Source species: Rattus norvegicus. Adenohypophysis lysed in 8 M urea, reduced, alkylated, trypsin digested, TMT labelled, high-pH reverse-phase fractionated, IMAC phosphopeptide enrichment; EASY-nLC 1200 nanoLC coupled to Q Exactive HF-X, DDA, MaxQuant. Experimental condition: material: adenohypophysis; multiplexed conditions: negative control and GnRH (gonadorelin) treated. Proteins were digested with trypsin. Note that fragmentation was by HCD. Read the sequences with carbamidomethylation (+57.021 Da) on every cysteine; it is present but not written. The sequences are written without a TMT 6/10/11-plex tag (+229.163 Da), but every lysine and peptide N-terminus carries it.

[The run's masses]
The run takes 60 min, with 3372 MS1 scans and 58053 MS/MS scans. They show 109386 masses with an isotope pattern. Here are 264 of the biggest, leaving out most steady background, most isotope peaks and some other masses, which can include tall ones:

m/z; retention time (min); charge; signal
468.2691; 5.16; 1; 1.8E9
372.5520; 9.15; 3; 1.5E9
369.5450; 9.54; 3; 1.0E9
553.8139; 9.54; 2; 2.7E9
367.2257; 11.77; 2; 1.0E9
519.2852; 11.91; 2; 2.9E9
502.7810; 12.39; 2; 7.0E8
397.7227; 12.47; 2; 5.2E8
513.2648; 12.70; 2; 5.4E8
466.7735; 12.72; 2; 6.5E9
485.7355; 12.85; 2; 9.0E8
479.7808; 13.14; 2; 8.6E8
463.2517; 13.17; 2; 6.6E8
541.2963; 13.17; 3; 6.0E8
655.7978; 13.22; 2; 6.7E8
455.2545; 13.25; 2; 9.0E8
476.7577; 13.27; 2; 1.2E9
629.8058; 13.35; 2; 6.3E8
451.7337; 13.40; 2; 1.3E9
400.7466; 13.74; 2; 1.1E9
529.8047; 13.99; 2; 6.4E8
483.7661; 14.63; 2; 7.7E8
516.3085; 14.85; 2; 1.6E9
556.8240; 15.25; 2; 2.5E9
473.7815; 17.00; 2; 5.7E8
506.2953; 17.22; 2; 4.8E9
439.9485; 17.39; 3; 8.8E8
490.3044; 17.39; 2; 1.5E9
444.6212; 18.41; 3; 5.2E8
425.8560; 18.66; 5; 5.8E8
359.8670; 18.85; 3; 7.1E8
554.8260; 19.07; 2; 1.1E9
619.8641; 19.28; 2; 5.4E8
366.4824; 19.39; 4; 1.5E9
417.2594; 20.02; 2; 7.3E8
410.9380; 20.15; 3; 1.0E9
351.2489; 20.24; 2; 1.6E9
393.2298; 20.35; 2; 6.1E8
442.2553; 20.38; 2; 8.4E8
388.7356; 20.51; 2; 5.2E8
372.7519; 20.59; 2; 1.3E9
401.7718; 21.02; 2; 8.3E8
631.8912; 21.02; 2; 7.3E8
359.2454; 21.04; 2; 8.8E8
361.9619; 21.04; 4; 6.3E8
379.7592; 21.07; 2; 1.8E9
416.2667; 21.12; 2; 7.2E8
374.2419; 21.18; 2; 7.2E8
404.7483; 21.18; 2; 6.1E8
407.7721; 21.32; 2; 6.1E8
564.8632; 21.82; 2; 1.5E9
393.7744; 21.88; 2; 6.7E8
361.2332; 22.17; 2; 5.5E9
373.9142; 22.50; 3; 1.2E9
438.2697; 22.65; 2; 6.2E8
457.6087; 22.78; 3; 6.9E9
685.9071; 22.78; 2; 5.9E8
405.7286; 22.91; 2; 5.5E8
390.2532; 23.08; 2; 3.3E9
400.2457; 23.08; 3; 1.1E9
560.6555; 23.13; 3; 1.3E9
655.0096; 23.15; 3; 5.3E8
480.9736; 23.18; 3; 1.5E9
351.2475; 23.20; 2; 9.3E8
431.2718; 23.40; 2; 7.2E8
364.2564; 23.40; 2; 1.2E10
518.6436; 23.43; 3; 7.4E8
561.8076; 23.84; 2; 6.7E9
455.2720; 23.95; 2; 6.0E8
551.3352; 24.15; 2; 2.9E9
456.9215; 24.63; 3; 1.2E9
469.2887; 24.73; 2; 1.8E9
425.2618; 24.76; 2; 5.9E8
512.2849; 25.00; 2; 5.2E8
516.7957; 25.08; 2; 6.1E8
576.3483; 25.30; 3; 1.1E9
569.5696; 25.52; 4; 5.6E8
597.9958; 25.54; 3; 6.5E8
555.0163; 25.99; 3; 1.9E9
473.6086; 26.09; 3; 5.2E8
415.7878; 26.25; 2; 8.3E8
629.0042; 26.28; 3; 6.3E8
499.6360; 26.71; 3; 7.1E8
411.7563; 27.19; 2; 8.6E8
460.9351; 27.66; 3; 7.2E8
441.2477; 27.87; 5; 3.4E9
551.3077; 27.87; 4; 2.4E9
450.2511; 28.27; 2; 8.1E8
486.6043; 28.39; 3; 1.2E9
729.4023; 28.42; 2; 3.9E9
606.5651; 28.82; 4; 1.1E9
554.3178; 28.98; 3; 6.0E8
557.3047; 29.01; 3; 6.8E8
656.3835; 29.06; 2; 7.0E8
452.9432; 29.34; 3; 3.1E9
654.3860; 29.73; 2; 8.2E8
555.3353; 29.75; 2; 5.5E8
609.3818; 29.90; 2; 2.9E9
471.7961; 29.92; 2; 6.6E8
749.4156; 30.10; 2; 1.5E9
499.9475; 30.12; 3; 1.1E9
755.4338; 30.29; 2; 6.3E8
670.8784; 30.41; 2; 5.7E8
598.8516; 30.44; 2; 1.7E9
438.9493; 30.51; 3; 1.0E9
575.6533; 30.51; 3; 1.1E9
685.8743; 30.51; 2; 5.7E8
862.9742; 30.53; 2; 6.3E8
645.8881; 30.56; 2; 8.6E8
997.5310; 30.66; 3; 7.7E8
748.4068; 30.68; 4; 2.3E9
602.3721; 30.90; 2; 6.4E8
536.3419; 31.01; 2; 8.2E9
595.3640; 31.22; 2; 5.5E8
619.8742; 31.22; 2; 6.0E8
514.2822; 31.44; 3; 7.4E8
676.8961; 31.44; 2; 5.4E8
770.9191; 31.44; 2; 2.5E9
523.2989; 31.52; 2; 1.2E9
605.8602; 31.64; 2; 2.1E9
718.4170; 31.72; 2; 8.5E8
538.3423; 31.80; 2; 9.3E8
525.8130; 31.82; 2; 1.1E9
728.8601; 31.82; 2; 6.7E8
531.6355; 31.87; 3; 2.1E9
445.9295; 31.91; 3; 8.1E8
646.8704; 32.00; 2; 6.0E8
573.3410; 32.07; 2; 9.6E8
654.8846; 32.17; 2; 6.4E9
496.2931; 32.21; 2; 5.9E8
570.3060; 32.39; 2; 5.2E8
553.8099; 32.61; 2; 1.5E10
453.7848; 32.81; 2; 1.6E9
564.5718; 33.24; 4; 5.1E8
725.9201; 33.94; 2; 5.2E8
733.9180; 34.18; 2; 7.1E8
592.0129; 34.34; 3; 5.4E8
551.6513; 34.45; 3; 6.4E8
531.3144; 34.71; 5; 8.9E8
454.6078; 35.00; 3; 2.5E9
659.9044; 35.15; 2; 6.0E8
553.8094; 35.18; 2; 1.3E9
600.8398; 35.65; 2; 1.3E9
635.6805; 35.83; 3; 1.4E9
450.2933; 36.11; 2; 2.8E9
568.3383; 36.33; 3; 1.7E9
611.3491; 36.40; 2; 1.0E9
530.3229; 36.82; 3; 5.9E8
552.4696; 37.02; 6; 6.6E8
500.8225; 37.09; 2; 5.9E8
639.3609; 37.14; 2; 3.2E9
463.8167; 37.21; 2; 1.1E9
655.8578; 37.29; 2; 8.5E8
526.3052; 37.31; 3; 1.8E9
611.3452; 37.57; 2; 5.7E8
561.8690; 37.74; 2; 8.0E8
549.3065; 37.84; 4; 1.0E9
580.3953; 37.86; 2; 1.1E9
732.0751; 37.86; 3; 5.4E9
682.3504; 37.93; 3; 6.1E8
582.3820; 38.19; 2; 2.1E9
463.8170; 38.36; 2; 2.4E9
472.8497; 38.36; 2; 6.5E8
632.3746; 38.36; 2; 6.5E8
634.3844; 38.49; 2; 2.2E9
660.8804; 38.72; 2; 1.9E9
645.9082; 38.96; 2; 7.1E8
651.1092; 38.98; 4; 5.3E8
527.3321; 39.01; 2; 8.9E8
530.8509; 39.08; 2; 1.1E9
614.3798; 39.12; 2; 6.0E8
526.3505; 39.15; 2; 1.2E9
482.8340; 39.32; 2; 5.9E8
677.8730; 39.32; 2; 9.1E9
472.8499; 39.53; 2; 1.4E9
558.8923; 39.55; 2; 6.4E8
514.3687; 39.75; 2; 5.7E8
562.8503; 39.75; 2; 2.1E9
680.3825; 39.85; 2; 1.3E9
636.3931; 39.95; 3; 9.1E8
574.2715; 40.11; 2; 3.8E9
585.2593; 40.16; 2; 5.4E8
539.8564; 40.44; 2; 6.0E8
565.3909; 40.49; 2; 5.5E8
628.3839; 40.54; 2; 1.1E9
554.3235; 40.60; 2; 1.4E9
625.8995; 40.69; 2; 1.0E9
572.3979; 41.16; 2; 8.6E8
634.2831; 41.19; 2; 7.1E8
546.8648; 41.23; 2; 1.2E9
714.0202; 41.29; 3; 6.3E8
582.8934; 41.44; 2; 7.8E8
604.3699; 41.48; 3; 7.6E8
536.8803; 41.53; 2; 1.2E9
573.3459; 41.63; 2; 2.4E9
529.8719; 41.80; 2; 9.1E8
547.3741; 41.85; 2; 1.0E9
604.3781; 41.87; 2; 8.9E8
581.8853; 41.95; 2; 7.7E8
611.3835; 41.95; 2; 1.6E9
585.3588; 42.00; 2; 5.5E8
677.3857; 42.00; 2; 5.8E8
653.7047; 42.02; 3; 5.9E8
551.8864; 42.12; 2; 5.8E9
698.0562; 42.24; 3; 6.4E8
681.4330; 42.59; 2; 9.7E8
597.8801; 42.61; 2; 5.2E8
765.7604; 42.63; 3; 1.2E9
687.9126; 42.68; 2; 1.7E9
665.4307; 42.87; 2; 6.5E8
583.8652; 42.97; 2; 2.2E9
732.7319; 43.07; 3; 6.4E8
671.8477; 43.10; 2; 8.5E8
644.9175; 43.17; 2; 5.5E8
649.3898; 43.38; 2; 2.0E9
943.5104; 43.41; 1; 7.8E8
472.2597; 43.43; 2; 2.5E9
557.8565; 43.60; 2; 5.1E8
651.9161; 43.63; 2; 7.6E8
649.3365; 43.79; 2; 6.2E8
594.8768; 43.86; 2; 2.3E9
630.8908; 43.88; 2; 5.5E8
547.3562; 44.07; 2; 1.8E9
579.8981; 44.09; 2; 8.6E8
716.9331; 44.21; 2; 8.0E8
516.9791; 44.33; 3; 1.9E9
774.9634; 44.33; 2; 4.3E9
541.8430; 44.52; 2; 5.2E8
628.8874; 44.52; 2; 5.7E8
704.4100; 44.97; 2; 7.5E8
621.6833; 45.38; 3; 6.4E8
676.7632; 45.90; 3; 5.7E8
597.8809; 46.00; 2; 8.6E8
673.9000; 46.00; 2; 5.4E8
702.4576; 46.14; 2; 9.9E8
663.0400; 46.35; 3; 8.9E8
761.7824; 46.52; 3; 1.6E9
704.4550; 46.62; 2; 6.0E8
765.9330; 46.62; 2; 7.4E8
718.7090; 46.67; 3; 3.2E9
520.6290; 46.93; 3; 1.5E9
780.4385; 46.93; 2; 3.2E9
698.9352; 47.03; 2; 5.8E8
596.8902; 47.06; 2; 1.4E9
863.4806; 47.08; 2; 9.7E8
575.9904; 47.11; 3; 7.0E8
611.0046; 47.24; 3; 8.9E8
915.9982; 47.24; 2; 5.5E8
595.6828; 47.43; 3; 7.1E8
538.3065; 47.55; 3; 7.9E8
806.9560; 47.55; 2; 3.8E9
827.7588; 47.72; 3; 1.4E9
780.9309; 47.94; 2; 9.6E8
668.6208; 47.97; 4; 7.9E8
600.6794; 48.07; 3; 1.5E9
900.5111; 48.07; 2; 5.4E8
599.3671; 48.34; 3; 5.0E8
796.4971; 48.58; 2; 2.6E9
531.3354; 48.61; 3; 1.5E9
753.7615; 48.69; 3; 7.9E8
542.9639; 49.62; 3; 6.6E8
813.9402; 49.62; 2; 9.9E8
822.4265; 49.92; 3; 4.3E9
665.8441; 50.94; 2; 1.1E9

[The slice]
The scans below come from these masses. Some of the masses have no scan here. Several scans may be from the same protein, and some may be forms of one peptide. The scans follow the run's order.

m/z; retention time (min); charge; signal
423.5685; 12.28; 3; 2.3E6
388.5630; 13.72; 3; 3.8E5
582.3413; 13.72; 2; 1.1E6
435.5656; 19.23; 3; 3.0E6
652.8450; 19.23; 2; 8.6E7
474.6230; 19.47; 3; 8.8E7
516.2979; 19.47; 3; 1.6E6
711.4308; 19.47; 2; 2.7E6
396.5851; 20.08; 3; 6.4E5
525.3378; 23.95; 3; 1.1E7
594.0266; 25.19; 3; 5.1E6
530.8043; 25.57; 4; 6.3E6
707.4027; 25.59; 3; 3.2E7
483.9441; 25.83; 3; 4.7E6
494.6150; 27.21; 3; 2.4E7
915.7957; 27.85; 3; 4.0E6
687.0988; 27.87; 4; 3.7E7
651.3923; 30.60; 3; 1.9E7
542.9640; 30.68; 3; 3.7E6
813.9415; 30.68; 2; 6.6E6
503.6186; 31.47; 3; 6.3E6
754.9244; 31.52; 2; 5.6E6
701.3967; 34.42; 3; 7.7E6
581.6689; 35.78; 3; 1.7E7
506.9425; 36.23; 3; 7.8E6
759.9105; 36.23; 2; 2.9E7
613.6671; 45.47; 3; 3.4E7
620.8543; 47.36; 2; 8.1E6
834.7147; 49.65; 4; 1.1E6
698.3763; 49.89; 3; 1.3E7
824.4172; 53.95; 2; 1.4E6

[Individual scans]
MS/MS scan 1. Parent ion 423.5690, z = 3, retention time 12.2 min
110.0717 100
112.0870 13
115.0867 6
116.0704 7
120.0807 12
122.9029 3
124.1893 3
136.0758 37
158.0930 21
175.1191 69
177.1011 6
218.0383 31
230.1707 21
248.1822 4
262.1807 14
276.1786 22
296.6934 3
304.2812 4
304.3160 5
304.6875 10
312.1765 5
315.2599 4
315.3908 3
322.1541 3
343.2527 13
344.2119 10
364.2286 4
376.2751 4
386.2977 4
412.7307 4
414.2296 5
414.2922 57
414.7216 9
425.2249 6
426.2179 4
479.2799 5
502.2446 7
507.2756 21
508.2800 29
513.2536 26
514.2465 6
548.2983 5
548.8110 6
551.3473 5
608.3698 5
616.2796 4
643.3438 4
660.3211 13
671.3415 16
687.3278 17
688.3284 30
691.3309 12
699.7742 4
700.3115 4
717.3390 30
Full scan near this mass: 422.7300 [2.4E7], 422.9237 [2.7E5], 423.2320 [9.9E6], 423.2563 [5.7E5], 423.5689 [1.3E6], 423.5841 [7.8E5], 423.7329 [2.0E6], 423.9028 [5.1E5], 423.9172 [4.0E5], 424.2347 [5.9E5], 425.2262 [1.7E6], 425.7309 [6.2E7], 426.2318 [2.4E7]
What each peak is: 110.0717: H immonium | 112.0870: R-NH3 immonium | 120.0807: F immonium | 158.0930: y1-NH3 | 175.1191: y1 | 230.1707: intact tag | 276.1786: b3²⁺ | 304.6875: b4²⁺ | 312.1765: y2 | 315.2599: a1 | 322.1541: y5-NH3²⁺ | 343.2527: b1 | 386.2977: a2 | 412.7307: b6-H2O²⁺ | 414.2922: b2 | 426.2179: y3 | 513.2536: y4 | 551.3473: b3 | 608.3698: b4 | 660.3211: y5 | 700.3115: y6-NH3 | 717.3390: y6
Best candidate: LAHGFSNHR selected as M+1
ID confidence: secure, 99%
Source protein: E3 ubiquitin-protein ligase HUWE1 (Huwe1, P51593)

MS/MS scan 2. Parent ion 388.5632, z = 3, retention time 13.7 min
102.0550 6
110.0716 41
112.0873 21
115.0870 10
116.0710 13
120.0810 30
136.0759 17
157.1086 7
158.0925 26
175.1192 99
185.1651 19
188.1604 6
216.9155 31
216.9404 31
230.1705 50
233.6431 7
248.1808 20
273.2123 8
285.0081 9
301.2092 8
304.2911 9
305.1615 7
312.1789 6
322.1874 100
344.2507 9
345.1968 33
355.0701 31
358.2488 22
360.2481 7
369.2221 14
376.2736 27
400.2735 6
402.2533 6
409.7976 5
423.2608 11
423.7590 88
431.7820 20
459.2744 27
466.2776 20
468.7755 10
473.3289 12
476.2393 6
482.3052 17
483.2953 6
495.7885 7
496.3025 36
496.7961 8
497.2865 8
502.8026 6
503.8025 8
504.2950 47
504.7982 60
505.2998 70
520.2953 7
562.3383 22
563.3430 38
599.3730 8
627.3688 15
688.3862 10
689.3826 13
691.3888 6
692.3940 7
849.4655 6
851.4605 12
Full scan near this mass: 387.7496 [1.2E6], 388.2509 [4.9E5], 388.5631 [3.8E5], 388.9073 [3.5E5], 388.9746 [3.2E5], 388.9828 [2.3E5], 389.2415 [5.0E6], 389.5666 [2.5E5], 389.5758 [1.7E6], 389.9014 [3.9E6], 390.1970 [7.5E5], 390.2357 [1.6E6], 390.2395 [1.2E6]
What each peak is: 112.0873: R-NH3 immonium | 157.1086: y1-H2O | 158.0925: y1-NH3 | 175.1192: y1 | 230.1705: intact tag | 233.6431: y4²⁺ | 273.2123: a1 | 301.2092: b1 | 369.2221: y3 | 402.2533: b2 | 459.2744: b3 | 466.2776: y4 | 520.2953: y5-NH3 | 599.3730: a5 | 627.3688: b5 | 688.3862: y7-NH3
Best candidate: ATGPAAPPPR
ID confidence: secure, 99%
Source protein: Synemin (Synm, G3V9G5)

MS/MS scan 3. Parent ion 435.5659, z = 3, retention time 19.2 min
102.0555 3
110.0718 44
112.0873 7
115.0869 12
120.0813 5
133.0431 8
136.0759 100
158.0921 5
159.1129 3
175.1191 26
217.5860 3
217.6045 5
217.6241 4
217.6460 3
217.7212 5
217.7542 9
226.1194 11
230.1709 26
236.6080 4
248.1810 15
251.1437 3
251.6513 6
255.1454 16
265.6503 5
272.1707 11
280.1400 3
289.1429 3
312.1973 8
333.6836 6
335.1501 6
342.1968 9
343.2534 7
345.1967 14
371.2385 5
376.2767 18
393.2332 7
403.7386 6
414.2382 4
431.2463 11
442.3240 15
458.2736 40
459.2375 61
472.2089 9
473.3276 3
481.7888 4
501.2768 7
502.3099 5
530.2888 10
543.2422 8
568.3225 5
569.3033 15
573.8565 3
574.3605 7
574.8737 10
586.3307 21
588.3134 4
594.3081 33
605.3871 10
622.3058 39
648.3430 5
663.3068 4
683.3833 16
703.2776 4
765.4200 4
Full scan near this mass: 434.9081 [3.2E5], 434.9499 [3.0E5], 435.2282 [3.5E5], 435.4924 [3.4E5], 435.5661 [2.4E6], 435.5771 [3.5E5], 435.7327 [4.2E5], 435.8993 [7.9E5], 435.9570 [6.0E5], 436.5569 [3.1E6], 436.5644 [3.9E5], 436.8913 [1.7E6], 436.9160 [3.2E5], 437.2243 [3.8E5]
What each peak is: 112.0873: R-NH3 immonium | 136.0759: Y immonium | 158.0921: y1-NH3 | 175.1191: y1 | 226.1194: internal PQ | 230.1709: intact tag | 255.1454: y2-NH3 | 272.1707: y2 | 333.6836: y6-NH3²⁺ | 342.1968: y6²⁺ | 345.1967: b1 | 371.2385: y3 | 431.2463: a2 | 458.2736: y4 | 459.2375: b2 | 568.3225: y5-H2O | 569.3033: y5-NH3 | 586.3307: y5 | 594.3081: a3 | 622.3058: b3 | 683.3833: y6
Best candidate: DNYPQSVPR
ID confidence: secure, 99%
Source protein: Unconventional myosin-Ic (Myo1c, Q63355)

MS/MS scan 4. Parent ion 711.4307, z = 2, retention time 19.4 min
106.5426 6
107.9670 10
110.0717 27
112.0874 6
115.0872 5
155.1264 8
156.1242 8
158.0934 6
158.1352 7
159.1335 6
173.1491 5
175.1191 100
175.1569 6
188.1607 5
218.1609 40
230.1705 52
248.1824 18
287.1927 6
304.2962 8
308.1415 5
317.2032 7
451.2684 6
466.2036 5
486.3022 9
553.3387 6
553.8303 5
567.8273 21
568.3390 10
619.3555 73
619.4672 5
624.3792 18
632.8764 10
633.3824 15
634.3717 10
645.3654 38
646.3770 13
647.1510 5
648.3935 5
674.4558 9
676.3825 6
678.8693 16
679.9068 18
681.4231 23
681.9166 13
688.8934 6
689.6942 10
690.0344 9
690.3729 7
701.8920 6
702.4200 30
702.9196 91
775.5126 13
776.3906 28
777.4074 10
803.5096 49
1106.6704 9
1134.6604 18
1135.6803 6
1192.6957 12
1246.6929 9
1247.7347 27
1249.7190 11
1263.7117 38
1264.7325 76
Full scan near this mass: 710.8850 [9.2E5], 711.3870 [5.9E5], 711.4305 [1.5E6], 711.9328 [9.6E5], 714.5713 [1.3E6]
What each peak is: 112.0874: R-NH3 immonium | 158.0934: y1-NH3 | 175.1191: y1 | 230.1705: intact tag | 317.2032: b1 | 451.2684: y3 | 486.3022: b5²⁺ | 553.3387: y7²⁺ | 567.8273: b6²⁺ | 619.3555: y5 | 624.3792: b7²⁺ | 674.4558: b2 | 702.4200: parent-H2O²⁺ | 702.9196: parent-NH3²⁺ | 775.5126: a3 | 803.5096: b3 | 1106.6704: a6 | 1134.6604: b6 | 1247.7347: b7
Best candidate: SKEPAYIR
ID confidence: probable, 90%
Source protein: Unconventional myosin-Ic (Myo1c, Q63355)

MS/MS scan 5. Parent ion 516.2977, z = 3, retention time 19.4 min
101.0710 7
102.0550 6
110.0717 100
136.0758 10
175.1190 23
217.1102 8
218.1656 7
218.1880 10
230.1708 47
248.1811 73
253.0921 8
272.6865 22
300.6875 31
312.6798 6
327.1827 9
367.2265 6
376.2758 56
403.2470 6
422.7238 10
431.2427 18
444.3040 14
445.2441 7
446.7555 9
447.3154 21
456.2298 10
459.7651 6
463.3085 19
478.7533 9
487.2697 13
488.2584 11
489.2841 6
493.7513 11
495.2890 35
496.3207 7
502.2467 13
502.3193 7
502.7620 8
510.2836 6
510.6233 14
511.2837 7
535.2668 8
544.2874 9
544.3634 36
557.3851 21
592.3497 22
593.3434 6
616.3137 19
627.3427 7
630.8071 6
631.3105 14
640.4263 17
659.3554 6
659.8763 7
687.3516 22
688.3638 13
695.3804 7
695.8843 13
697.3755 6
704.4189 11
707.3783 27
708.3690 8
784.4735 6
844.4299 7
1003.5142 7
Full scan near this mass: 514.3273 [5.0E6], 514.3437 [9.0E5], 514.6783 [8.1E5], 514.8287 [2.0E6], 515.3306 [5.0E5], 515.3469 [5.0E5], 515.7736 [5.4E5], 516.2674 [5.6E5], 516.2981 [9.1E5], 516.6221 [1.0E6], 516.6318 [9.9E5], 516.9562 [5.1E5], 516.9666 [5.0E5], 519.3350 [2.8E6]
What each peak is: 230.1708: intact tag | 272.6865: y3²⁺ | 300.6875: b3²⁺ | 376.2758: y1 | 445.2441: b6²⁺ | 447.3154: y2 | 493.7513: b7-NH3²⁺ | 510.6233: parent-NH3³⁺ | 544.3634: y3 | 1003.5142: b7
Best candidate: RVDMASNPAK
ID confidence: secure, 99%
Source protein: Tenascin (Tnc, A0A8I6ARC1)

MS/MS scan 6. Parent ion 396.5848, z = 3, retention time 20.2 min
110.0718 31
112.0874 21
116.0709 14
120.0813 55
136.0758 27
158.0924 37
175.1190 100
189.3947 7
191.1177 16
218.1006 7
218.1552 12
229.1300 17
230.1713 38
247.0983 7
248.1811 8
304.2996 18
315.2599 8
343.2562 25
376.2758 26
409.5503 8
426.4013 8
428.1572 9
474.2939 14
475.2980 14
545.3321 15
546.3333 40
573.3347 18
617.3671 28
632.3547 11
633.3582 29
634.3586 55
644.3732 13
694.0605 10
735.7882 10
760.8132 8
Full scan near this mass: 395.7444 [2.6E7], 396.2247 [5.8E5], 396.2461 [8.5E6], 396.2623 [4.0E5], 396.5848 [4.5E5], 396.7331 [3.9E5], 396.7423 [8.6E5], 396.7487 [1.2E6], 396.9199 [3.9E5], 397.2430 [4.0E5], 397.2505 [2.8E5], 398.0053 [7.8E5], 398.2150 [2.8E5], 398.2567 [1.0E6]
What each peak is: -
Best candidate: no confident match

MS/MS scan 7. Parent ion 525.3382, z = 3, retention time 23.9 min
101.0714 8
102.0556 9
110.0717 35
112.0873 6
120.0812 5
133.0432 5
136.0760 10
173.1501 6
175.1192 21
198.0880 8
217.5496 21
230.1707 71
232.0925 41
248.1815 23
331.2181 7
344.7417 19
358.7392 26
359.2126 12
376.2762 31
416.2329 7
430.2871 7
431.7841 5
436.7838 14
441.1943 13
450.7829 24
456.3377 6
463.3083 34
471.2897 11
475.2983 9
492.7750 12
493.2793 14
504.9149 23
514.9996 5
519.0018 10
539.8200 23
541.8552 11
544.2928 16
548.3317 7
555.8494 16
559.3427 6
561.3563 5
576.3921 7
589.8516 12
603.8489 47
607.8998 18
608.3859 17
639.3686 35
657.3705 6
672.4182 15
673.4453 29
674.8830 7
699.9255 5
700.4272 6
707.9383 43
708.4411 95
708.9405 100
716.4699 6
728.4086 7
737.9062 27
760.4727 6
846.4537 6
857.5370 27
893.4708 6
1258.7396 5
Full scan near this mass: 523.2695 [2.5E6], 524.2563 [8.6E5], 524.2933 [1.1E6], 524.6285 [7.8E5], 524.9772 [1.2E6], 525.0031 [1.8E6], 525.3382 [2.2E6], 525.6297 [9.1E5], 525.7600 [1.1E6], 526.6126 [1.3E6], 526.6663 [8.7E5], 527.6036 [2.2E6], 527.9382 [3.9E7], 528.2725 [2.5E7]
What each peak is: 102.0556: E immonium | 230.1707: intact tag | 331.2181: a1 | 358.7392: b2²⁺ | 359.2126: b1 | 376.2762: y1 | 450.7829: b4²⁺ | 463.3083: y2 | 519.0018: parent-H2O³⁺ | 555.8494: b6²⁺ | 576.3921: y3 | 607.8998: y7²⁺ | 673.4453: y4 | 716.4699: b2 | 760.4727: y5 | 857.5370: y6
Best candidate: EKPSPISK selected as M+1
ID confidence: secure, 99%
Source protein: Myocardin related transcription factor B (Mrtfb, A0A8I6GJE3)

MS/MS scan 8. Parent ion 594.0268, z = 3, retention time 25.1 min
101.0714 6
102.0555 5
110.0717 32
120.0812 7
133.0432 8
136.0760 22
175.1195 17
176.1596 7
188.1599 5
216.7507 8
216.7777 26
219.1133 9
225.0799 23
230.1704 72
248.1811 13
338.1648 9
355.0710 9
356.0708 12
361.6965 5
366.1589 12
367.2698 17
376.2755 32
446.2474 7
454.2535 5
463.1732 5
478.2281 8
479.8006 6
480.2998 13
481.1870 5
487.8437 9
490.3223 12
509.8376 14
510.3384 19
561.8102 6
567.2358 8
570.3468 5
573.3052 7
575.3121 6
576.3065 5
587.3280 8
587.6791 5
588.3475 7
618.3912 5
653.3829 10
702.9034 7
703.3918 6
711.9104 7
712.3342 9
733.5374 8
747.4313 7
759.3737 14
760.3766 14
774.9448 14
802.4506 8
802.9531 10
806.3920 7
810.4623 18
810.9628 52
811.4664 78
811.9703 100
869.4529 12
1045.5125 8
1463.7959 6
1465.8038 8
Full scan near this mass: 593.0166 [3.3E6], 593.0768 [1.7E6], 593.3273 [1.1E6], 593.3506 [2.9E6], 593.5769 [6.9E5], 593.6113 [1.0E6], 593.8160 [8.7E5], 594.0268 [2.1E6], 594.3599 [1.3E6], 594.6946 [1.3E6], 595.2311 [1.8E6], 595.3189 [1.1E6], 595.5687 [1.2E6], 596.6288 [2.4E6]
What each peak is: 101.0714: Q immonium | 102.0555: E immonium | 230.1704: intact tag | 367.2698: y2²⁺ | 376.2755: y1 | 487.8437: y4²⁺ | 576.3065: b4 | 588.3475: parent-NH3³⁺ | 702.9034: b9²⁺ | 711.9104: y8²⁺ | 733.5374: y2 | 747.4313: y9²⁺ | 806.3920: b6
Best candidate: GAMSTEQIKK
ID confidence: probable, 90%
Source protein: Alanine--tRNA ligase, cytoplasmic (Aars1, P50475)

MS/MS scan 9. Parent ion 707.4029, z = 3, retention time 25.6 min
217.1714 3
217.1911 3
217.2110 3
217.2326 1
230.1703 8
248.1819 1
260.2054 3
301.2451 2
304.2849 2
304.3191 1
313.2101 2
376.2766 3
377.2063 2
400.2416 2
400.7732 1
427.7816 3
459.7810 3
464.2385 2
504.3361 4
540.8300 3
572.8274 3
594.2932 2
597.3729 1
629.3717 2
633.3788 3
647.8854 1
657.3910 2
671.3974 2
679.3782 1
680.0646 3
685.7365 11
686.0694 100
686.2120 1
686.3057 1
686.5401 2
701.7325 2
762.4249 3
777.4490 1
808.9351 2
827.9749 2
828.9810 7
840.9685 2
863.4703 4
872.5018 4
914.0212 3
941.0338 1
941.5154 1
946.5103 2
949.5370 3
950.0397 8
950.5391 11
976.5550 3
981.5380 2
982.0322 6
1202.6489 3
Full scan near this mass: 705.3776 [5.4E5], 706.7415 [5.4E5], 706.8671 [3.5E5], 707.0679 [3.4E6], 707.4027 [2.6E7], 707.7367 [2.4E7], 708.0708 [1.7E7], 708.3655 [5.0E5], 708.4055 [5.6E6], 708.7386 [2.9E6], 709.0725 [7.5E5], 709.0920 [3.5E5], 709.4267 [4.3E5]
What each peak is: 230.1703: intact tag | 376.2766: y1 | 377.2063: b1 | 400.2416: b2-CH4SO | 459.7810: b4²⁺ | 464.2385: b2 | 504.3361: y2 | 572.8274: b6²⁺ | 629.3717: b7²⁺ | 633.3788: y3 | 686.0694: parent-CH4SO³⁺ | 701.7325: parent-NH3³⁺ | 762.4249: y4 | 808.9351: b10²⁺ | 828.9810: y10²⁺ | 863.4703: y5 | 872.5018: y11²⁺ | 976.5550: y6 | 1202.6489: y8
Best candidate: M[+15.9949]SPKPELTEEQK
ID confidence: secure, 99%
Source protein: Centrin 2 (Cetn2, G3V9W0)

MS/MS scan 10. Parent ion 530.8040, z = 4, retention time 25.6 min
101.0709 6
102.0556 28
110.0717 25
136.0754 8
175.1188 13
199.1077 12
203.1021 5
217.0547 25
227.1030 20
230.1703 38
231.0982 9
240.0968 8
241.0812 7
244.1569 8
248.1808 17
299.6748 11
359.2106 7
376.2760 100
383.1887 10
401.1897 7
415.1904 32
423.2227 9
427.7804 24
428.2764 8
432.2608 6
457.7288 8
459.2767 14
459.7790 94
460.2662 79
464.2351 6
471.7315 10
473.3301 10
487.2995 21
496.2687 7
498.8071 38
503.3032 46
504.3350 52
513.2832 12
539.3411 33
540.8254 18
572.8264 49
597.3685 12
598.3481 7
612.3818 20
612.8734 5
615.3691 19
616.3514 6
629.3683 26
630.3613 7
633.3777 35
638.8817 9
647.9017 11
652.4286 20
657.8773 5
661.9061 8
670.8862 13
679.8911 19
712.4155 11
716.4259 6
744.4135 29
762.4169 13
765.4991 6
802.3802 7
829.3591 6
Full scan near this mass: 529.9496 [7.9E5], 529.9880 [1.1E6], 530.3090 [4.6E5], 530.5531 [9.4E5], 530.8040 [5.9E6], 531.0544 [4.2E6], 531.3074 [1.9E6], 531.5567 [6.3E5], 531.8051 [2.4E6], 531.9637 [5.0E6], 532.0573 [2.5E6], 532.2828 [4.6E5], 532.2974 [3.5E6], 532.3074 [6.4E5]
The same neutral mass as scan 9, at another charge and at about the same time. Shared peaks include that scan's b2, b4²⁺, b6²⁺, b7²⁺, y1, y2, y3 and y4.
What each peak is: 101.0709: Q immonium | 102.0556: E immonium | 230.1703: intact tag | 244.1569: y2-NH3²⁺ | 376.2760: y1 | 459.7790: b4²⁺ | 464.2351: b2 | 504.3350: y2 | 572.8264: b6²⁺ | 615.3691: y3-H2O | 616.3514: y3-NH3 | 629.3683: b7²⁺ | 633.3777: y3 | 670.8862: b8-H2O²⁺ | 679.8911: b8²⁺ | 744.4135: b9²⁺ | 762.4169: y4
Best candidate: M[+15.9949]SPKPELTEEQK
ID confidence: secure, 99%
Source protein: Centrin 2 (Cetn2, G3V9W0)

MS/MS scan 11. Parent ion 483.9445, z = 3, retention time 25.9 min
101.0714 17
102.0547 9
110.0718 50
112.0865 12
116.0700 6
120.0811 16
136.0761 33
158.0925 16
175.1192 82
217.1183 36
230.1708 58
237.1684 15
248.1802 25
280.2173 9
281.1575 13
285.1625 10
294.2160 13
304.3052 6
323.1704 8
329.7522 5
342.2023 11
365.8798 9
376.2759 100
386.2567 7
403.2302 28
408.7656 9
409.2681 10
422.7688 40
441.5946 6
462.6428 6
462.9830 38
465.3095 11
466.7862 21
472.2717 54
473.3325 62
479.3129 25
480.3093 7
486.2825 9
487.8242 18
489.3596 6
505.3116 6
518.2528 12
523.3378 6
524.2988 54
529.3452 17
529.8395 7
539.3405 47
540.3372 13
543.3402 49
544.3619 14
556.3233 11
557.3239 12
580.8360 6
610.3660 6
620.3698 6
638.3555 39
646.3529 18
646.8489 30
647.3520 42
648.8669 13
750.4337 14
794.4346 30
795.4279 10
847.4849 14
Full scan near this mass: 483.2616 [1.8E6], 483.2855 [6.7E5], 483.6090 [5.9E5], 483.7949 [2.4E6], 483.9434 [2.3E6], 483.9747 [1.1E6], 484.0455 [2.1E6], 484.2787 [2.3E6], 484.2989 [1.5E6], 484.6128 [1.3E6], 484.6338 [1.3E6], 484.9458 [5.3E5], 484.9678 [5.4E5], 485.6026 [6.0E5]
What each peak is: 112.0865: R-NH3 immonium | 158.0925: y1-NH3 | 175.1192: y1 | 230.1708: intact tag | 294.2160: b1²⁺ | 403.2302: y3 | 409.2681: b3²⁺ | 466.7862: b4²⁺ | 518.2528: y4 | 524.2988: b5²⁺ | 580.8360: b6²⁺ | 638.3555: b7²⁺
Best candidate: KVMDDLDR
ID confidence: secure, 99%
Source protein: Alanine--tRNA ligase, cytoplasmic (Aars1, P50475)

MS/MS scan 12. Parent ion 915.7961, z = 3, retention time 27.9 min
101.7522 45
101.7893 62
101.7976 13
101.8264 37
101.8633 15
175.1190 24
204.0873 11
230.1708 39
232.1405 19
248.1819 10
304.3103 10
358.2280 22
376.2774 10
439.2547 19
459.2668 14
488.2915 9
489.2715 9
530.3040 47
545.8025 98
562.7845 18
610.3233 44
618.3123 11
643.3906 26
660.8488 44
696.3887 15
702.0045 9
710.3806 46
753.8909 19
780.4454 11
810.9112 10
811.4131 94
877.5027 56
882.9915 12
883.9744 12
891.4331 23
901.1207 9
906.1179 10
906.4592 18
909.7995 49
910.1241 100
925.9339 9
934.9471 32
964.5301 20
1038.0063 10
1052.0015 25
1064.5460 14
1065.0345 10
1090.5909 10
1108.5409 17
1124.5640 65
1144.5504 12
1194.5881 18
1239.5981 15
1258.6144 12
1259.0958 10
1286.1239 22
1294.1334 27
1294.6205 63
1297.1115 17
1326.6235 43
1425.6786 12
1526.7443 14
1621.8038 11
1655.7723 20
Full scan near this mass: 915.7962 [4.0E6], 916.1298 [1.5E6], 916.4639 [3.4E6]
What each peak is: 175.1190: y1 | 230.1708: intact tag | 232.1405: y2 | 358.2280: b1 | 439.2547: y8²⁺ | 459.2668: y4 | 488.2915: b4²⁺ | 489.2715: b2 | 530.3040: y5 | 545.8025: b5²⁺ | 562.7845: y10²⁺ | 610.3233: b6²⁺ | 618.3123: b3 | 643.3906: y6 | 660.8488: b7²⁺ | 710.3806: b8²⁺ | 753.8909: b9²⁺ | 780.4454: y7 | 811.4131: b10²⁺ | 877.5027: y8 | 891.4331: b11²⁺ | 909.7995: parent-H2O³⁺ | 910.1241: parent-NH3³⁺ | 925.9339: b12-H2O²⁺ | 934.9471: b12²⁺ | 964.5301: y9 | 1052.0015: b14²⁺ | 1064.5460: y17²⁺ | 1090.5909: b5 | 1108.5409: b15²⁺ | 1124.5640: y10 | 1194.5881: y19²⁺ | 1239.5981: y11 | 1286.1239: b19²⁺ | 1326.6235: y12 | 1425.6786: y13 | 1526.7443: y14 | 1621.8038: b10 | 1655.7723: y15
Best candidate: QMEKDETVSDCSPHIANIGR
ID confidence: secure, 99%
Source protein: F-actin-capping protein subunit beta (Capzb, Q5XI32)

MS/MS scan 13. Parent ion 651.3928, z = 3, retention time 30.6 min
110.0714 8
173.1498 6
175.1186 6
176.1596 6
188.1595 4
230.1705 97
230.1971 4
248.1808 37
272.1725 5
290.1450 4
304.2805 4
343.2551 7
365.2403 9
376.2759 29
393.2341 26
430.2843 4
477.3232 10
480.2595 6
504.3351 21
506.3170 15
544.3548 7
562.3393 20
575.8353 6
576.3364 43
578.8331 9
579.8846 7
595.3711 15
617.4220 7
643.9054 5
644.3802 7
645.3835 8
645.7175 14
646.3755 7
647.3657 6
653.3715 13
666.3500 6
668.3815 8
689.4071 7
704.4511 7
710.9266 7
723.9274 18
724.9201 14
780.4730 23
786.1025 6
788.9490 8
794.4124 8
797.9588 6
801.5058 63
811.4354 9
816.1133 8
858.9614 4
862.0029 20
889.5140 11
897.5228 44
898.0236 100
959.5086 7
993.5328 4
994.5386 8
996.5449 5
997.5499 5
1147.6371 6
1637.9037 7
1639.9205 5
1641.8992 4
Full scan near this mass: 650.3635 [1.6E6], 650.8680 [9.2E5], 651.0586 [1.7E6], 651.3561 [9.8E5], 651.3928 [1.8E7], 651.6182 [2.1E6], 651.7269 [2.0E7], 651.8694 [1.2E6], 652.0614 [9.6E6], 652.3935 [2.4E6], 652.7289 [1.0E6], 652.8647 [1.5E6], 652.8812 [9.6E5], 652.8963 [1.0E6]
What each peak is: 230.1705: intact tag | 365.2403: a1 | 376.2759: y1 | 393.2341: b1 | 504.3351: y2 | 506.3170: b2 | 576.3364: b5²⁺ | 579.8846: y6²⁺ | 617.4220: y3 | 645.3835: parent-H2O³⁺ | 645.7175: parent-NH3³⁺ | 666.3500: b3 | 668.3815: b7²⁺ | 704.4511: y4 | 723.9274: y8²⁺ | 724.9201: b8²⁺ | 780.4730: y9²⁺ | 788.9490: b9²⁺ | 794.4124: b4 | 801.5058: y5
Best candidate: YICQKPSIQK
ID confidence: secure, 99%
Source protein: E3 ubiquitin-protein ligase HUWE1 (Huwe1, P51593)

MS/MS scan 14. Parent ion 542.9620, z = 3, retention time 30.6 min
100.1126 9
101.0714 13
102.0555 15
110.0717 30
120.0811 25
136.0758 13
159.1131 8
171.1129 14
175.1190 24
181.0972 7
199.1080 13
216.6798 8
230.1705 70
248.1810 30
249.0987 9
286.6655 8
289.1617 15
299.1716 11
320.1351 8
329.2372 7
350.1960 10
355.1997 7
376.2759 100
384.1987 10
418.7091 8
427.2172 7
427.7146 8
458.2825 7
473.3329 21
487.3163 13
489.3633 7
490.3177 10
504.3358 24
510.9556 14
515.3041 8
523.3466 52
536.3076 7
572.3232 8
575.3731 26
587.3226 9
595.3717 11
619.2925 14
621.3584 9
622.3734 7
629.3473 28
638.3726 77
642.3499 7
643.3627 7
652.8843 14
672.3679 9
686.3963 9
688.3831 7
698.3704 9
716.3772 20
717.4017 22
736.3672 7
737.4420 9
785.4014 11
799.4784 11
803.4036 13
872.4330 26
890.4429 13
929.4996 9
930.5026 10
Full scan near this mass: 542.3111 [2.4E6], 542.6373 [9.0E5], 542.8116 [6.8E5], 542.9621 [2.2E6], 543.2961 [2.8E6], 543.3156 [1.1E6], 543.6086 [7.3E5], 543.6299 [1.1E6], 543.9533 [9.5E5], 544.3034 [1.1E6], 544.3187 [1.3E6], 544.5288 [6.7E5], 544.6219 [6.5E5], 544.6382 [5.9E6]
What each peak is: 102.0555: E immonium | 120.0811: F immonium | 230.1705: intact tag | 329.2372: b1 | 376.2759: y1 | 515.3041: b3 | 523.3466: y2 | 572.3232: b4 | 629.3473: b5 | 638.3726: y3 | 688.3831: a6 | 698.3704: b6-H2O | 716.3772: b6 | 737.4420: y4 | 785.4014: b7-H2O | 803.4036: b7 | 872.4330: b8-H2O | 890.4429: b8
Best candidate: VGEGGSSSVDFK
ID confidence: secure, 99%
Source protein: E3 ubiquitin-protein ligase HUWE1 (Huwe1, P51593)

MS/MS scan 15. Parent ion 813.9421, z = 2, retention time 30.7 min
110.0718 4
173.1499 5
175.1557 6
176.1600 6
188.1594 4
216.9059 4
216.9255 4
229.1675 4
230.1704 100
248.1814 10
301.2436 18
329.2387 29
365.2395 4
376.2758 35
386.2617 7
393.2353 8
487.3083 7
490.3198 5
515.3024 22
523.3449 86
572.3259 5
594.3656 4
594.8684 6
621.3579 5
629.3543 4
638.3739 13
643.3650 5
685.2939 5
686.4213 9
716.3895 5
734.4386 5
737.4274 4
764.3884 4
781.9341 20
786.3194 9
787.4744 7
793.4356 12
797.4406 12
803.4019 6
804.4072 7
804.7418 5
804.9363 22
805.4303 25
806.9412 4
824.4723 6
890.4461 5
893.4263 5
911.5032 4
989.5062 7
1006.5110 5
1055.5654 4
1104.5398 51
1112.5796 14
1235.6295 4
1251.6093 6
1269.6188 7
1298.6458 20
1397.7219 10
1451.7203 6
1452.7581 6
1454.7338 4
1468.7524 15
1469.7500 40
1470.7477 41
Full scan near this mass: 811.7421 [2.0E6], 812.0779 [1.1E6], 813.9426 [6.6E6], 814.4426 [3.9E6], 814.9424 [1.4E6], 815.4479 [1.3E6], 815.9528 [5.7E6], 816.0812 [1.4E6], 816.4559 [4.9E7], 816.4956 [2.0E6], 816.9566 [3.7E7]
Same neutral mass as scan 14, at another charge and at about the same time. Shared peaks include that scan's b4, b5, b6, b7, b8, y1, y2 and y3.
What each peak is: 230.1704: intact tag | 301.2436: a1 | 329.2387: b1 | 376.2758: y1 | 386.2617: b2 | 487.3083: a3 | 515.3024: b3 | 523.3449: y2 | 572.3259: b4 | 629.3543: b5 | 638.3739: y3 | 716.3895: b6 | 803.4019: b7 | 804.9363: parent-H2O²⁺ | 805.4303: parent-NH3²⁺ | 824.4723: y5 | 890.4461: b8 | 911.5032: y6 | 989.5062: b9 | 1055.5654: y8 | 1104.5398: b10 | 1112.5796: y9 | 1251.6093: b11 | 1298.6458: y11
Best candidate: VGEGGSSSVDFK
ID confidence: secure, 99%
Source protein: E3 ubiquitin-protein ligase HUWE1 (Huwe1, P51593)

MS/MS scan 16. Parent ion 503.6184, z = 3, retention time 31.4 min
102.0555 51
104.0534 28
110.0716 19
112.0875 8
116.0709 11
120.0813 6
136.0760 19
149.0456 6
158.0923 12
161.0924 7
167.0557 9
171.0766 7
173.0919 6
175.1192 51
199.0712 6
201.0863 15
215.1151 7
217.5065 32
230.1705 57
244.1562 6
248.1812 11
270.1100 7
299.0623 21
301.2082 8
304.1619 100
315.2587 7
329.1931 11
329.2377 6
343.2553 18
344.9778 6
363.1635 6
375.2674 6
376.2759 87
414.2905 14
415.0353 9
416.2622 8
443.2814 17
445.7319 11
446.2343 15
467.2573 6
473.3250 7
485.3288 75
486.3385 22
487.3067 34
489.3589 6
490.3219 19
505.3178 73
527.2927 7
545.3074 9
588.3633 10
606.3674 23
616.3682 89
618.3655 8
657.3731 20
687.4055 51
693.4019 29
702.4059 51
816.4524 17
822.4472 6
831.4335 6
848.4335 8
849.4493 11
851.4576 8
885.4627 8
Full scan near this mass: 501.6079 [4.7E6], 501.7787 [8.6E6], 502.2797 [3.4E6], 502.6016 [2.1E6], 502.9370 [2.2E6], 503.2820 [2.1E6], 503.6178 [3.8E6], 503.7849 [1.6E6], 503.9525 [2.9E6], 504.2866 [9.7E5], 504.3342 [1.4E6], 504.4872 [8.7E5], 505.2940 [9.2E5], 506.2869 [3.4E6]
What each peak is: 102.0555: E immonium | 104.0534: M immonium | 173.0919: internal AE-CO | 201.0863: internal AE | 230.1705: intact tag | 244.1562: y2-H2O²⁺ | 301.2082: b1 | 376.2759: y1 | 414.2905: b2 | 485.3288: b3 | 487.3067: y2-H2O | 505.3178: y2 | 588.3633: y3-H2O | 606.3674: y3 | 616.3682: b4 | 687.4055: b5 | 693.4019: y4 | 816.4524: b6 | 822.4472: y5 | 885.4627: b7-H2O
Best candidate: ALAMAESTEK
ID confidence: secure, 99%
Source protein: E3 ubiquitin-protein ligase HUWE1 (Huwe1, P51593)

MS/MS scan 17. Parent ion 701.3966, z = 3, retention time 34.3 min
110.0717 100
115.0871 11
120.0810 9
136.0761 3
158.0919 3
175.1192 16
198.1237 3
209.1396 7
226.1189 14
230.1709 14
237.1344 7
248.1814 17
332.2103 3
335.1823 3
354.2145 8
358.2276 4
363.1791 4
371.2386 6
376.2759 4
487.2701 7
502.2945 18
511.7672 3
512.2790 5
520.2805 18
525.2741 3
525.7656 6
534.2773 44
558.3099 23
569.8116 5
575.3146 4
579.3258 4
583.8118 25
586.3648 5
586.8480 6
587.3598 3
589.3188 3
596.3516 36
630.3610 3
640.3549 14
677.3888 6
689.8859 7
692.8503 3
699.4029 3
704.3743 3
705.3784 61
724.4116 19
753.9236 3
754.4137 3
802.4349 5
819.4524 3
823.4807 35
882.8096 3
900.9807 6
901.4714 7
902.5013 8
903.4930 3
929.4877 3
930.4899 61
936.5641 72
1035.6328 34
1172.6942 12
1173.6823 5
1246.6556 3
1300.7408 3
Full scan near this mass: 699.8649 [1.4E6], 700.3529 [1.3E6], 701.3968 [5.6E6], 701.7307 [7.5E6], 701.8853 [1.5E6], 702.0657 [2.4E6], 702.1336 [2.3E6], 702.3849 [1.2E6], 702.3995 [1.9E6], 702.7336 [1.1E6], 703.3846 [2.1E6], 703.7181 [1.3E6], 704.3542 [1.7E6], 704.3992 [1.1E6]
What each peak is: 110.0717: H immonium | 120.0810: F immonium | 158.0919: y1-NH3 | 175.1192: y1 | 198.1237: internal PQ-CO | 209.1396: internal HV-CO | 226.1189: internal PQ | 230.1709: intact tag | 237.1344: internal HV | 354.2145: y3-NH3 | 358.2276: b1 | 363.1791: internal PQH | 371.2386: y3 | 487.2701: b2 | 525.2741: b7-H2O²⁺ | 525.7656: b7-NH3²⁺ | 534.2773: b7²⁺ | 558.3099: b3 | 579.3258: y5-NH3 | 583.8118: b8²⁺ | 586.8480: y10²⁺ | 596.3516: y5 | 640.3549: b9²⁺ | 689.8859: b10²⁺ | 699.4029: y12²⁺ | 705.3784: b4 | 724.4116: y6 | 753.9236: b11²⁺ | 802.4349: b5 | 823.4807: y7 | 930.4899: b6 | 936.5641: y8 | 1035.6328: y9 | 1172.6942: y10 | 1300.7408: y11
Best candidate: QEAFPQHVLVQPQPVR
ID confidence: secure, 99%
Source protein: Myocardin related transcription factor B (Mrtfb, A0A8I6GJE3)

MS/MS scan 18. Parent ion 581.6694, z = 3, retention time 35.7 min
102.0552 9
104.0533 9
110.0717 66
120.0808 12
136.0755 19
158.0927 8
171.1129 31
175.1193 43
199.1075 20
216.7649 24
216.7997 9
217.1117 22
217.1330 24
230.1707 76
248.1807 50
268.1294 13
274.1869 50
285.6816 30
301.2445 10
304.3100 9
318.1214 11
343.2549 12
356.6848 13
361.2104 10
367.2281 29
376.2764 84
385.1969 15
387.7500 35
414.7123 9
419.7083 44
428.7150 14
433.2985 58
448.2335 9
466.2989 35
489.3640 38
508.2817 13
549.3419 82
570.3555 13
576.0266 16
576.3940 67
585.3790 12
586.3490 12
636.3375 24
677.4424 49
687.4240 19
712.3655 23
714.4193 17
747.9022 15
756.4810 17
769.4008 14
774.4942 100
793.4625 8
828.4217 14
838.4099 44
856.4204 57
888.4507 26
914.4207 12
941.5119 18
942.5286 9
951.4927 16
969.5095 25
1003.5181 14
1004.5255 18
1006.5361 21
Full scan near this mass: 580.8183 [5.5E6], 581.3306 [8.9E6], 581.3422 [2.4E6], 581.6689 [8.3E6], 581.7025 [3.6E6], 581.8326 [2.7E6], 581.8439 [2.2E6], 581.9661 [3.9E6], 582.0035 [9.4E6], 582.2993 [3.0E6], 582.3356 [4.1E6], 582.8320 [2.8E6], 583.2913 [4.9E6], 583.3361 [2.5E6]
What each peak is: 104.0533: M immonium | 110.0717: H immonium | 171.1129: internal PT-CO | 199.1075: internal PT | 230.1707: intact tag | 356.6848: b4²⁺ | 367.2281: b1 | 376.2764: y1 | 385.1969: b5²⁺ | 387.7500: y5²⁺ | 419.7083: b6-H2O²⁺ | 428.7150: b6²⁺ | 466.2989: b2 | 489.3640: y2 | 576.3940: y3 | 677.4424: y4 | 712.3655: b4 | 756.4810: y5-H2O | 774.4942: y5 | 828.4217: a6 | 838.4099: b6-H2O | 856.4204: b6 | 941.5119: a7 | 951.4927: b7-H2O | 969.5095: b7
Best candidate: HVMDGSLPTSLK
ID confidence: secure, 99%
Source protein: E3 ubiquitin-protein ligase HUWE1 (Huwe1, P51593)

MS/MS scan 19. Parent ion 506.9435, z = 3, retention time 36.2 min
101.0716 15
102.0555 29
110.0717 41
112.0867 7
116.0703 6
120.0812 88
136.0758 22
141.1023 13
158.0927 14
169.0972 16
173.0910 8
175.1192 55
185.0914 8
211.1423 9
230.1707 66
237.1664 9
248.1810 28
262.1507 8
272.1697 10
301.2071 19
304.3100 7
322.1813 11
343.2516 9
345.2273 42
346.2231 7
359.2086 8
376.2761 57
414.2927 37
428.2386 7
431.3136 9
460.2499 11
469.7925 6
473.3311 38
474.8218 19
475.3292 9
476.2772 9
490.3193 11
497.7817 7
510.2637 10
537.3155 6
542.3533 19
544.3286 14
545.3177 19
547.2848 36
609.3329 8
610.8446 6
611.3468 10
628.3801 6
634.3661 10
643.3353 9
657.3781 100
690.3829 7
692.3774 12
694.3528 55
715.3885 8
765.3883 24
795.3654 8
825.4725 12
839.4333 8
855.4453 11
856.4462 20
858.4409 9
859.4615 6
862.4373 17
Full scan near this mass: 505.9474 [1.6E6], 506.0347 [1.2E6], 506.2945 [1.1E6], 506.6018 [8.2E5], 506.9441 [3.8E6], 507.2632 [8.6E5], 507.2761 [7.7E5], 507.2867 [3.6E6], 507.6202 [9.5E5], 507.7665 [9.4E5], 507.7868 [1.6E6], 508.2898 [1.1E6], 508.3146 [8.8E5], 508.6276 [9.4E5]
What each peak is: 101.0716: Q immonium | 112.0867: R-NH3 immonium | 120.0812: F immonium | 141.1023: internal PA-CO | 158.0927: y1-NH3 | 169.0972: internal PA | 175.1192: y1 | 230.1707: intact tag | 301.2071: b1 | 345.2273: y3 | 414.2927: b2 | 460.2499: y4 | 542.3533: b3 | 547.2848: y5 | 657.3781: b4 | 694.3528: y6 | 765.3883: y7 | 825.4725: b6 | 862.4373: y8
Best candidate: AIQDPAFSDGIR
ID confidence: secure, 99%
Source protein: E3 ubiquitin-protein ligase HUWE1 (Huwe1, P51593)

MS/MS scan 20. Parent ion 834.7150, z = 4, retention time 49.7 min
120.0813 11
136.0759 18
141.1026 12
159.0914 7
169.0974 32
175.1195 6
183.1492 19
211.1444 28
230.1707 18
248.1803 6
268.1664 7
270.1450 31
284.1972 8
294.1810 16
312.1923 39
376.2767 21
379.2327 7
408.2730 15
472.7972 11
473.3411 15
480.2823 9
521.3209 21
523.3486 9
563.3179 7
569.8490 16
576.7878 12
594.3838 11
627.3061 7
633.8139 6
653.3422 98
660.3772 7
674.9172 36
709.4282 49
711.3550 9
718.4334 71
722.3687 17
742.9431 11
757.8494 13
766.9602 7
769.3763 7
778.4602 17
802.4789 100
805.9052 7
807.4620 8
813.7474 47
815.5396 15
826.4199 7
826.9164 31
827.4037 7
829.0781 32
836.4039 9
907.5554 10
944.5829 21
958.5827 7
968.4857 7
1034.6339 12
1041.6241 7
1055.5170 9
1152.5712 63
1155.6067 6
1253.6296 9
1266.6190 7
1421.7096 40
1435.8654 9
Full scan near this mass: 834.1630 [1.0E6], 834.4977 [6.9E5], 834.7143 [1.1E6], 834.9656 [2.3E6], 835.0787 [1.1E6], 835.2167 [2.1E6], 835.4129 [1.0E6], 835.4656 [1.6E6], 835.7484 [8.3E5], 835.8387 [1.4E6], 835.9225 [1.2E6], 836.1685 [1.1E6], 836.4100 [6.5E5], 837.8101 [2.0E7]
What each peak is: 120.0813: F immonium | 141.1026: internal PA-CO | 169.0974: internal PA | 175.1195: y1 | 183.1492: internal PL-CO | 211.1444: internal PL | 230.1707: intact tag | 270.1450: internal TPA | 294.1810: internal PLT-H2O | 312.1923: internal PLT | 379.2327: internal PAPL | 408.2730: b3²⁺ | 472.7972: b4²⁺ | 480.2823: internal PAPLT | 521.3209: b5²⁺ | 563.3179: internal PPLSPA | 569.8490: b6²⁺ | 576.7878: y10²⁺ | 653.3422: y5 | 674.9172: b8²⁺ | 709.4282: b9-H2O²⁺ | 711.3550: y13²⁺ | 718.4334: b9²⁺ | 766.9602: b10²⁺ | 802.4789: b11²⁺ | 815.5396: b3 | 907.5554: b13²⁺ | 944.5829: b4 | 968.4857: y8 | 1055.5170: y9 | 1152.5712: y10 | 1253.6296: y11 | 1421.7096: y13 | 1435.8654: b9
Best candidate: IKDEPPPLSPAPLTPATPSSLDPFFSR
ID confidence: secure, 99%
Source protein: E3 ubiquitin-protein ligase HUWE1 (Huwe1, P51593)

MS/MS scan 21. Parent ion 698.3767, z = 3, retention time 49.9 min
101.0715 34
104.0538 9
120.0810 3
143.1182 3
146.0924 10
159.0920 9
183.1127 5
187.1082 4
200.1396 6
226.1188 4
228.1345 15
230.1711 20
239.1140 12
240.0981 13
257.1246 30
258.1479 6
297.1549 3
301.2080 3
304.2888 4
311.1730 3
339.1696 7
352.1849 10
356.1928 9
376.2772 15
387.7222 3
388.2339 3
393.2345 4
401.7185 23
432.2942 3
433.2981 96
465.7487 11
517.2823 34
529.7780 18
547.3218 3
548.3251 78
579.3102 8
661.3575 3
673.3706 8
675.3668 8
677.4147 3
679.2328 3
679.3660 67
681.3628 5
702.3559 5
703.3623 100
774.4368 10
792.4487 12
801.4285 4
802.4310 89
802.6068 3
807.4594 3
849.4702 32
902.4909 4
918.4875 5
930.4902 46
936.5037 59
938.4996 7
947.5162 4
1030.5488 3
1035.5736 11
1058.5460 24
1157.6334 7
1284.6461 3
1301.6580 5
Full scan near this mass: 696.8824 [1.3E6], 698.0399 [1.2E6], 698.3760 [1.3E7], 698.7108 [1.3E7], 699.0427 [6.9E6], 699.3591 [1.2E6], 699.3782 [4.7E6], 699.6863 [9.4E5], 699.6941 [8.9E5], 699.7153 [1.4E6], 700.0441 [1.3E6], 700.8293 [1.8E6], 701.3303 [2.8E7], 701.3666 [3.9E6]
What each peak is: 101.0715: Q immonium | 104.0538: M immonium | 159.0920: W immonium | 187.1082: internal VS | 200.1396: internal VQ-CO | 228.1345: internal VQ | 230.1711: intact tag | 257.1246: internal QQ | 301.2080: b1 | 356.1928: internal VQQ | 376.2772: y1 | 387.7222: y5-H2O²⁺ | 433.2981: y2 | 517.2823: b3 | 548.3251: y3 | 661.3575: y4-H2O | 675.3668: a4 | 679.3660: y4 | 703.3623: b4 | 774.4368: y5-H2O | 792.4487: y5 | 802.4310: b5 | 849.4702: y6 | 902.4909: a6 | 918.4875: y7-H2O | 930.4902: b6 | 936.5037: y7 | 1030.5488: a7 | 1035.5736: y8 | 1058.5460: b7 | 1284.6461: b10-NH3
Best candidate: ASEWVQQVSGLMDGK
ID confidence: secure, 99%
Source protein: Alanine--tRNA ligase, cytoplasmic (Aars1, P50475)

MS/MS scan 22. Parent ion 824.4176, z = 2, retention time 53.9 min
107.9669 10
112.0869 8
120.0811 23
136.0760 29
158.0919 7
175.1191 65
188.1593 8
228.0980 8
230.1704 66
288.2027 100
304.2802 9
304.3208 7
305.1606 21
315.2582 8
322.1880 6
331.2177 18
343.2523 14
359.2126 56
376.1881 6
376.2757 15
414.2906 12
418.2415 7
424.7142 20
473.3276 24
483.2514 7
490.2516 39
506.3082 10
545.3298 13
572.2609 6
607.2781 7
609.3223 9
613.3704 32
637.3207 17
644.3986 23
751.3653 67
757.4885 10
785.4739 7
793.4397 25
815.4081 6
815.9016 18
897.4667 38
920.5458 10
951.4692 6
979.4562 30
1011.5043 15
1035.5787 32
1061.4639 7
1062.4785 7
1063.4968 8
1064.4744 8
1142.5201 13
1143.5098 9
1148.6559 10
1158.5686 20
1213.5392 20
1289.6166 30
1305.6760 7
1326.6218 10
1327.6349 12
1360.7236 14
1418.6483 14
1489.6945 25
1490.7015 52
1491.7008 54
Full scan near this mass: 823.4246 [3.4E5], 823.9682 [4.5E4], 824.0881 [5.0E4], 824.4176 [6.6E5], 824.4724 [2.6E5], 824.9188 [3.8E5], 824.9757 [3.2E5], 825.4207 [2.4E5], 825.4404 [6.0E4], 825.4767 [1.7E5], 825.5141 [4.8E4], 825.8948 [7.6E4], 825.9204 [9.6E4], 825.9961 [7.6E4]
What each peak is: 112.0869: R-NH3 immonium | 120.0811: F immonium | 136.0760: Y immonium | 158.0919: y1-NH3 | 175.1191: y1 | 230.1704: intact tag | 305.1606: y2-NH3 | 322.1880: y2 | 331.2177: a1 | 359.2126: b1 | 418.2415: y3-NH3 | 490.2516: b2 | 506.3082: y4 | 609.3223: a3 | 637.3207: b3 | 751.3653: b4 | 815.4081: parent-H2O²⁺ | 815.9016: parent-NH3²⁺ | 897.4667: y7 | 979.4562: b6 | 1011.5043: y8 | 1142.5201: b7 | 1158.5686: y9 | 1289.6166: y10
Best candidate: EMFNPMYALFR
ID confidence: secure, 99%
Source protein: E3 ubiquitin-protein ligase HUWE1 (Huwe1, P51593)

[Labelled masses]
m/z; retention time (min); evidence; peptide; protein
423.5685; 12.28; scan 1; LAHGFSNHR selected as M+1; Huwe1
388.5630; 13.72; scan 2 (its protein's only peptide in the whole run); ATGPAAPPPR; Synm (rests on one peptide)
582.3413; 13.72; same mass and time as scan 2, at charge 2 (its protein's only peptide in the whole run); ATGPAAPPPR; Synm (rests on one peptide)
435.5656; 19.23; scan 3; DNYPQSVPR; Myo1c
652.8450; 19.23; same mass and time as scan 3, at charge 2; DNYPQSVPR; Myo1c
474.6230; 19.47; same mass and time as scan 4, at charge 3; SKEPAYIR; Myo1c
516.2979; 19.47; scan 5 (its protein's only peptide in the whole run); RVDMASNPAK; Tnc (rests on one peptide)
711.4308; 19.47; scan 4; SKEPAYIR; Myo1c
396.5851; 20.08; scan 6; not assigned; -
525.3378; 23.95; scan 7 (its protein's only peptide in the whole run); EKPSPISK selected as M+1; Mrtfb (rests on one peptide)
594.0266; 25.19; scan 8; GAMSTEQIKK; Aars1
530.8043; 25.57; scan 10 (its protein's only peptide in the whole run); M[+15.9949]SPKPELTEEQK; Cetn2 (rests on one peptide)
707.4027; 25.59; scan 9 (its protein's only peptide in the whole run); M[+15.9949]SPKPELTEEQK; Cetn2 (rests on one peptide)
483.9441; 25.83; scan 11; KVMDDLDR; Aars1
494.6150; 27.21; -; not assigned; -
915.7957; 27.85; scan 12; QMEKDETVSDCSPHIANIGR; Capzb
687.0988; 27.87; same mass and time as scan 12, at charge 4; QMEKDETVSDCSPHIANIGR; Capzb
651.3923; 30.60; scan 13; YICQKPSIQK; Huwe1
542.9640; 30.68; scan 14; VGEGGSSSVDFK; Huwe1
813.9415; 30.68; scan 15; VGEGGSSSVDFK; Huwe1
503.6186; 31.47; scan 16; ALAMAESTEK; Huwe1
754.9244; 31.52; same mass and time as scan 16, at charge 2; ALAMAESTEK; Huwe1
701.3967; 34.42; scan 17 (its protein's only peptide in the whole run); QEAFPQHVLVQPQPVR; Mrtfb (rests on one peptide)
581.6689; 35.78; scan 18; HVMDGSLPTSLK; Huwe1
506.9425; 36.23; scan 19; AIQDPAFSDGIR; Huwe1
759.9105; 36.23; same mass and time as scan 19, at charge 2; AIQDPAFSDGIR; Huwe1
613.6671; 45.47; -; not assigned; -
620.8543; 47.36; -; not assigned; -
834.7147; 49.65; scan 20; IKDEPPPLSPAPLTPATPSSLDPFFSR; Huwe1
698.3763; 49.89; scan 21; ASEWVQQVSGLMDGK; Aars1
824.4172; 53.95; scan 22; EMFNPMYALFR; Huwe1

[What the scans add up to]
- Scans 1, 13, 14, 15, 16, 18, 19, 20 and 22: 8 peptides of E3 ubiquitin-protein ligase HUWE1 (Huwe1, P51593). These scans cover residues 263-271, 594-617, 773-782, 2240-2249, 3637-3648, 3991-4017 and 4152-4162 of its 4454 residues.
- Scans 3 and 4: 2 peptides of Unconventional myosin-Ic (Myo1c, Q63355). These scans cover residues 598-605 and 867-875 of its 1044 residues.
- Scans 7 and 17: 2 peptides of Myocardin related transcription factor B (Mrtfb, A0A8I6GJE3). These scans cover residues 811-826 and 954-961 of its 1124 residues.
- Scans 8, 11 and 21: 3 peptides of Alanine--tRNA ligase, cytoplasmic (Aars1, P50475). These scans cover residues 642-651, 824-831 and 916-930 of its 968 residues.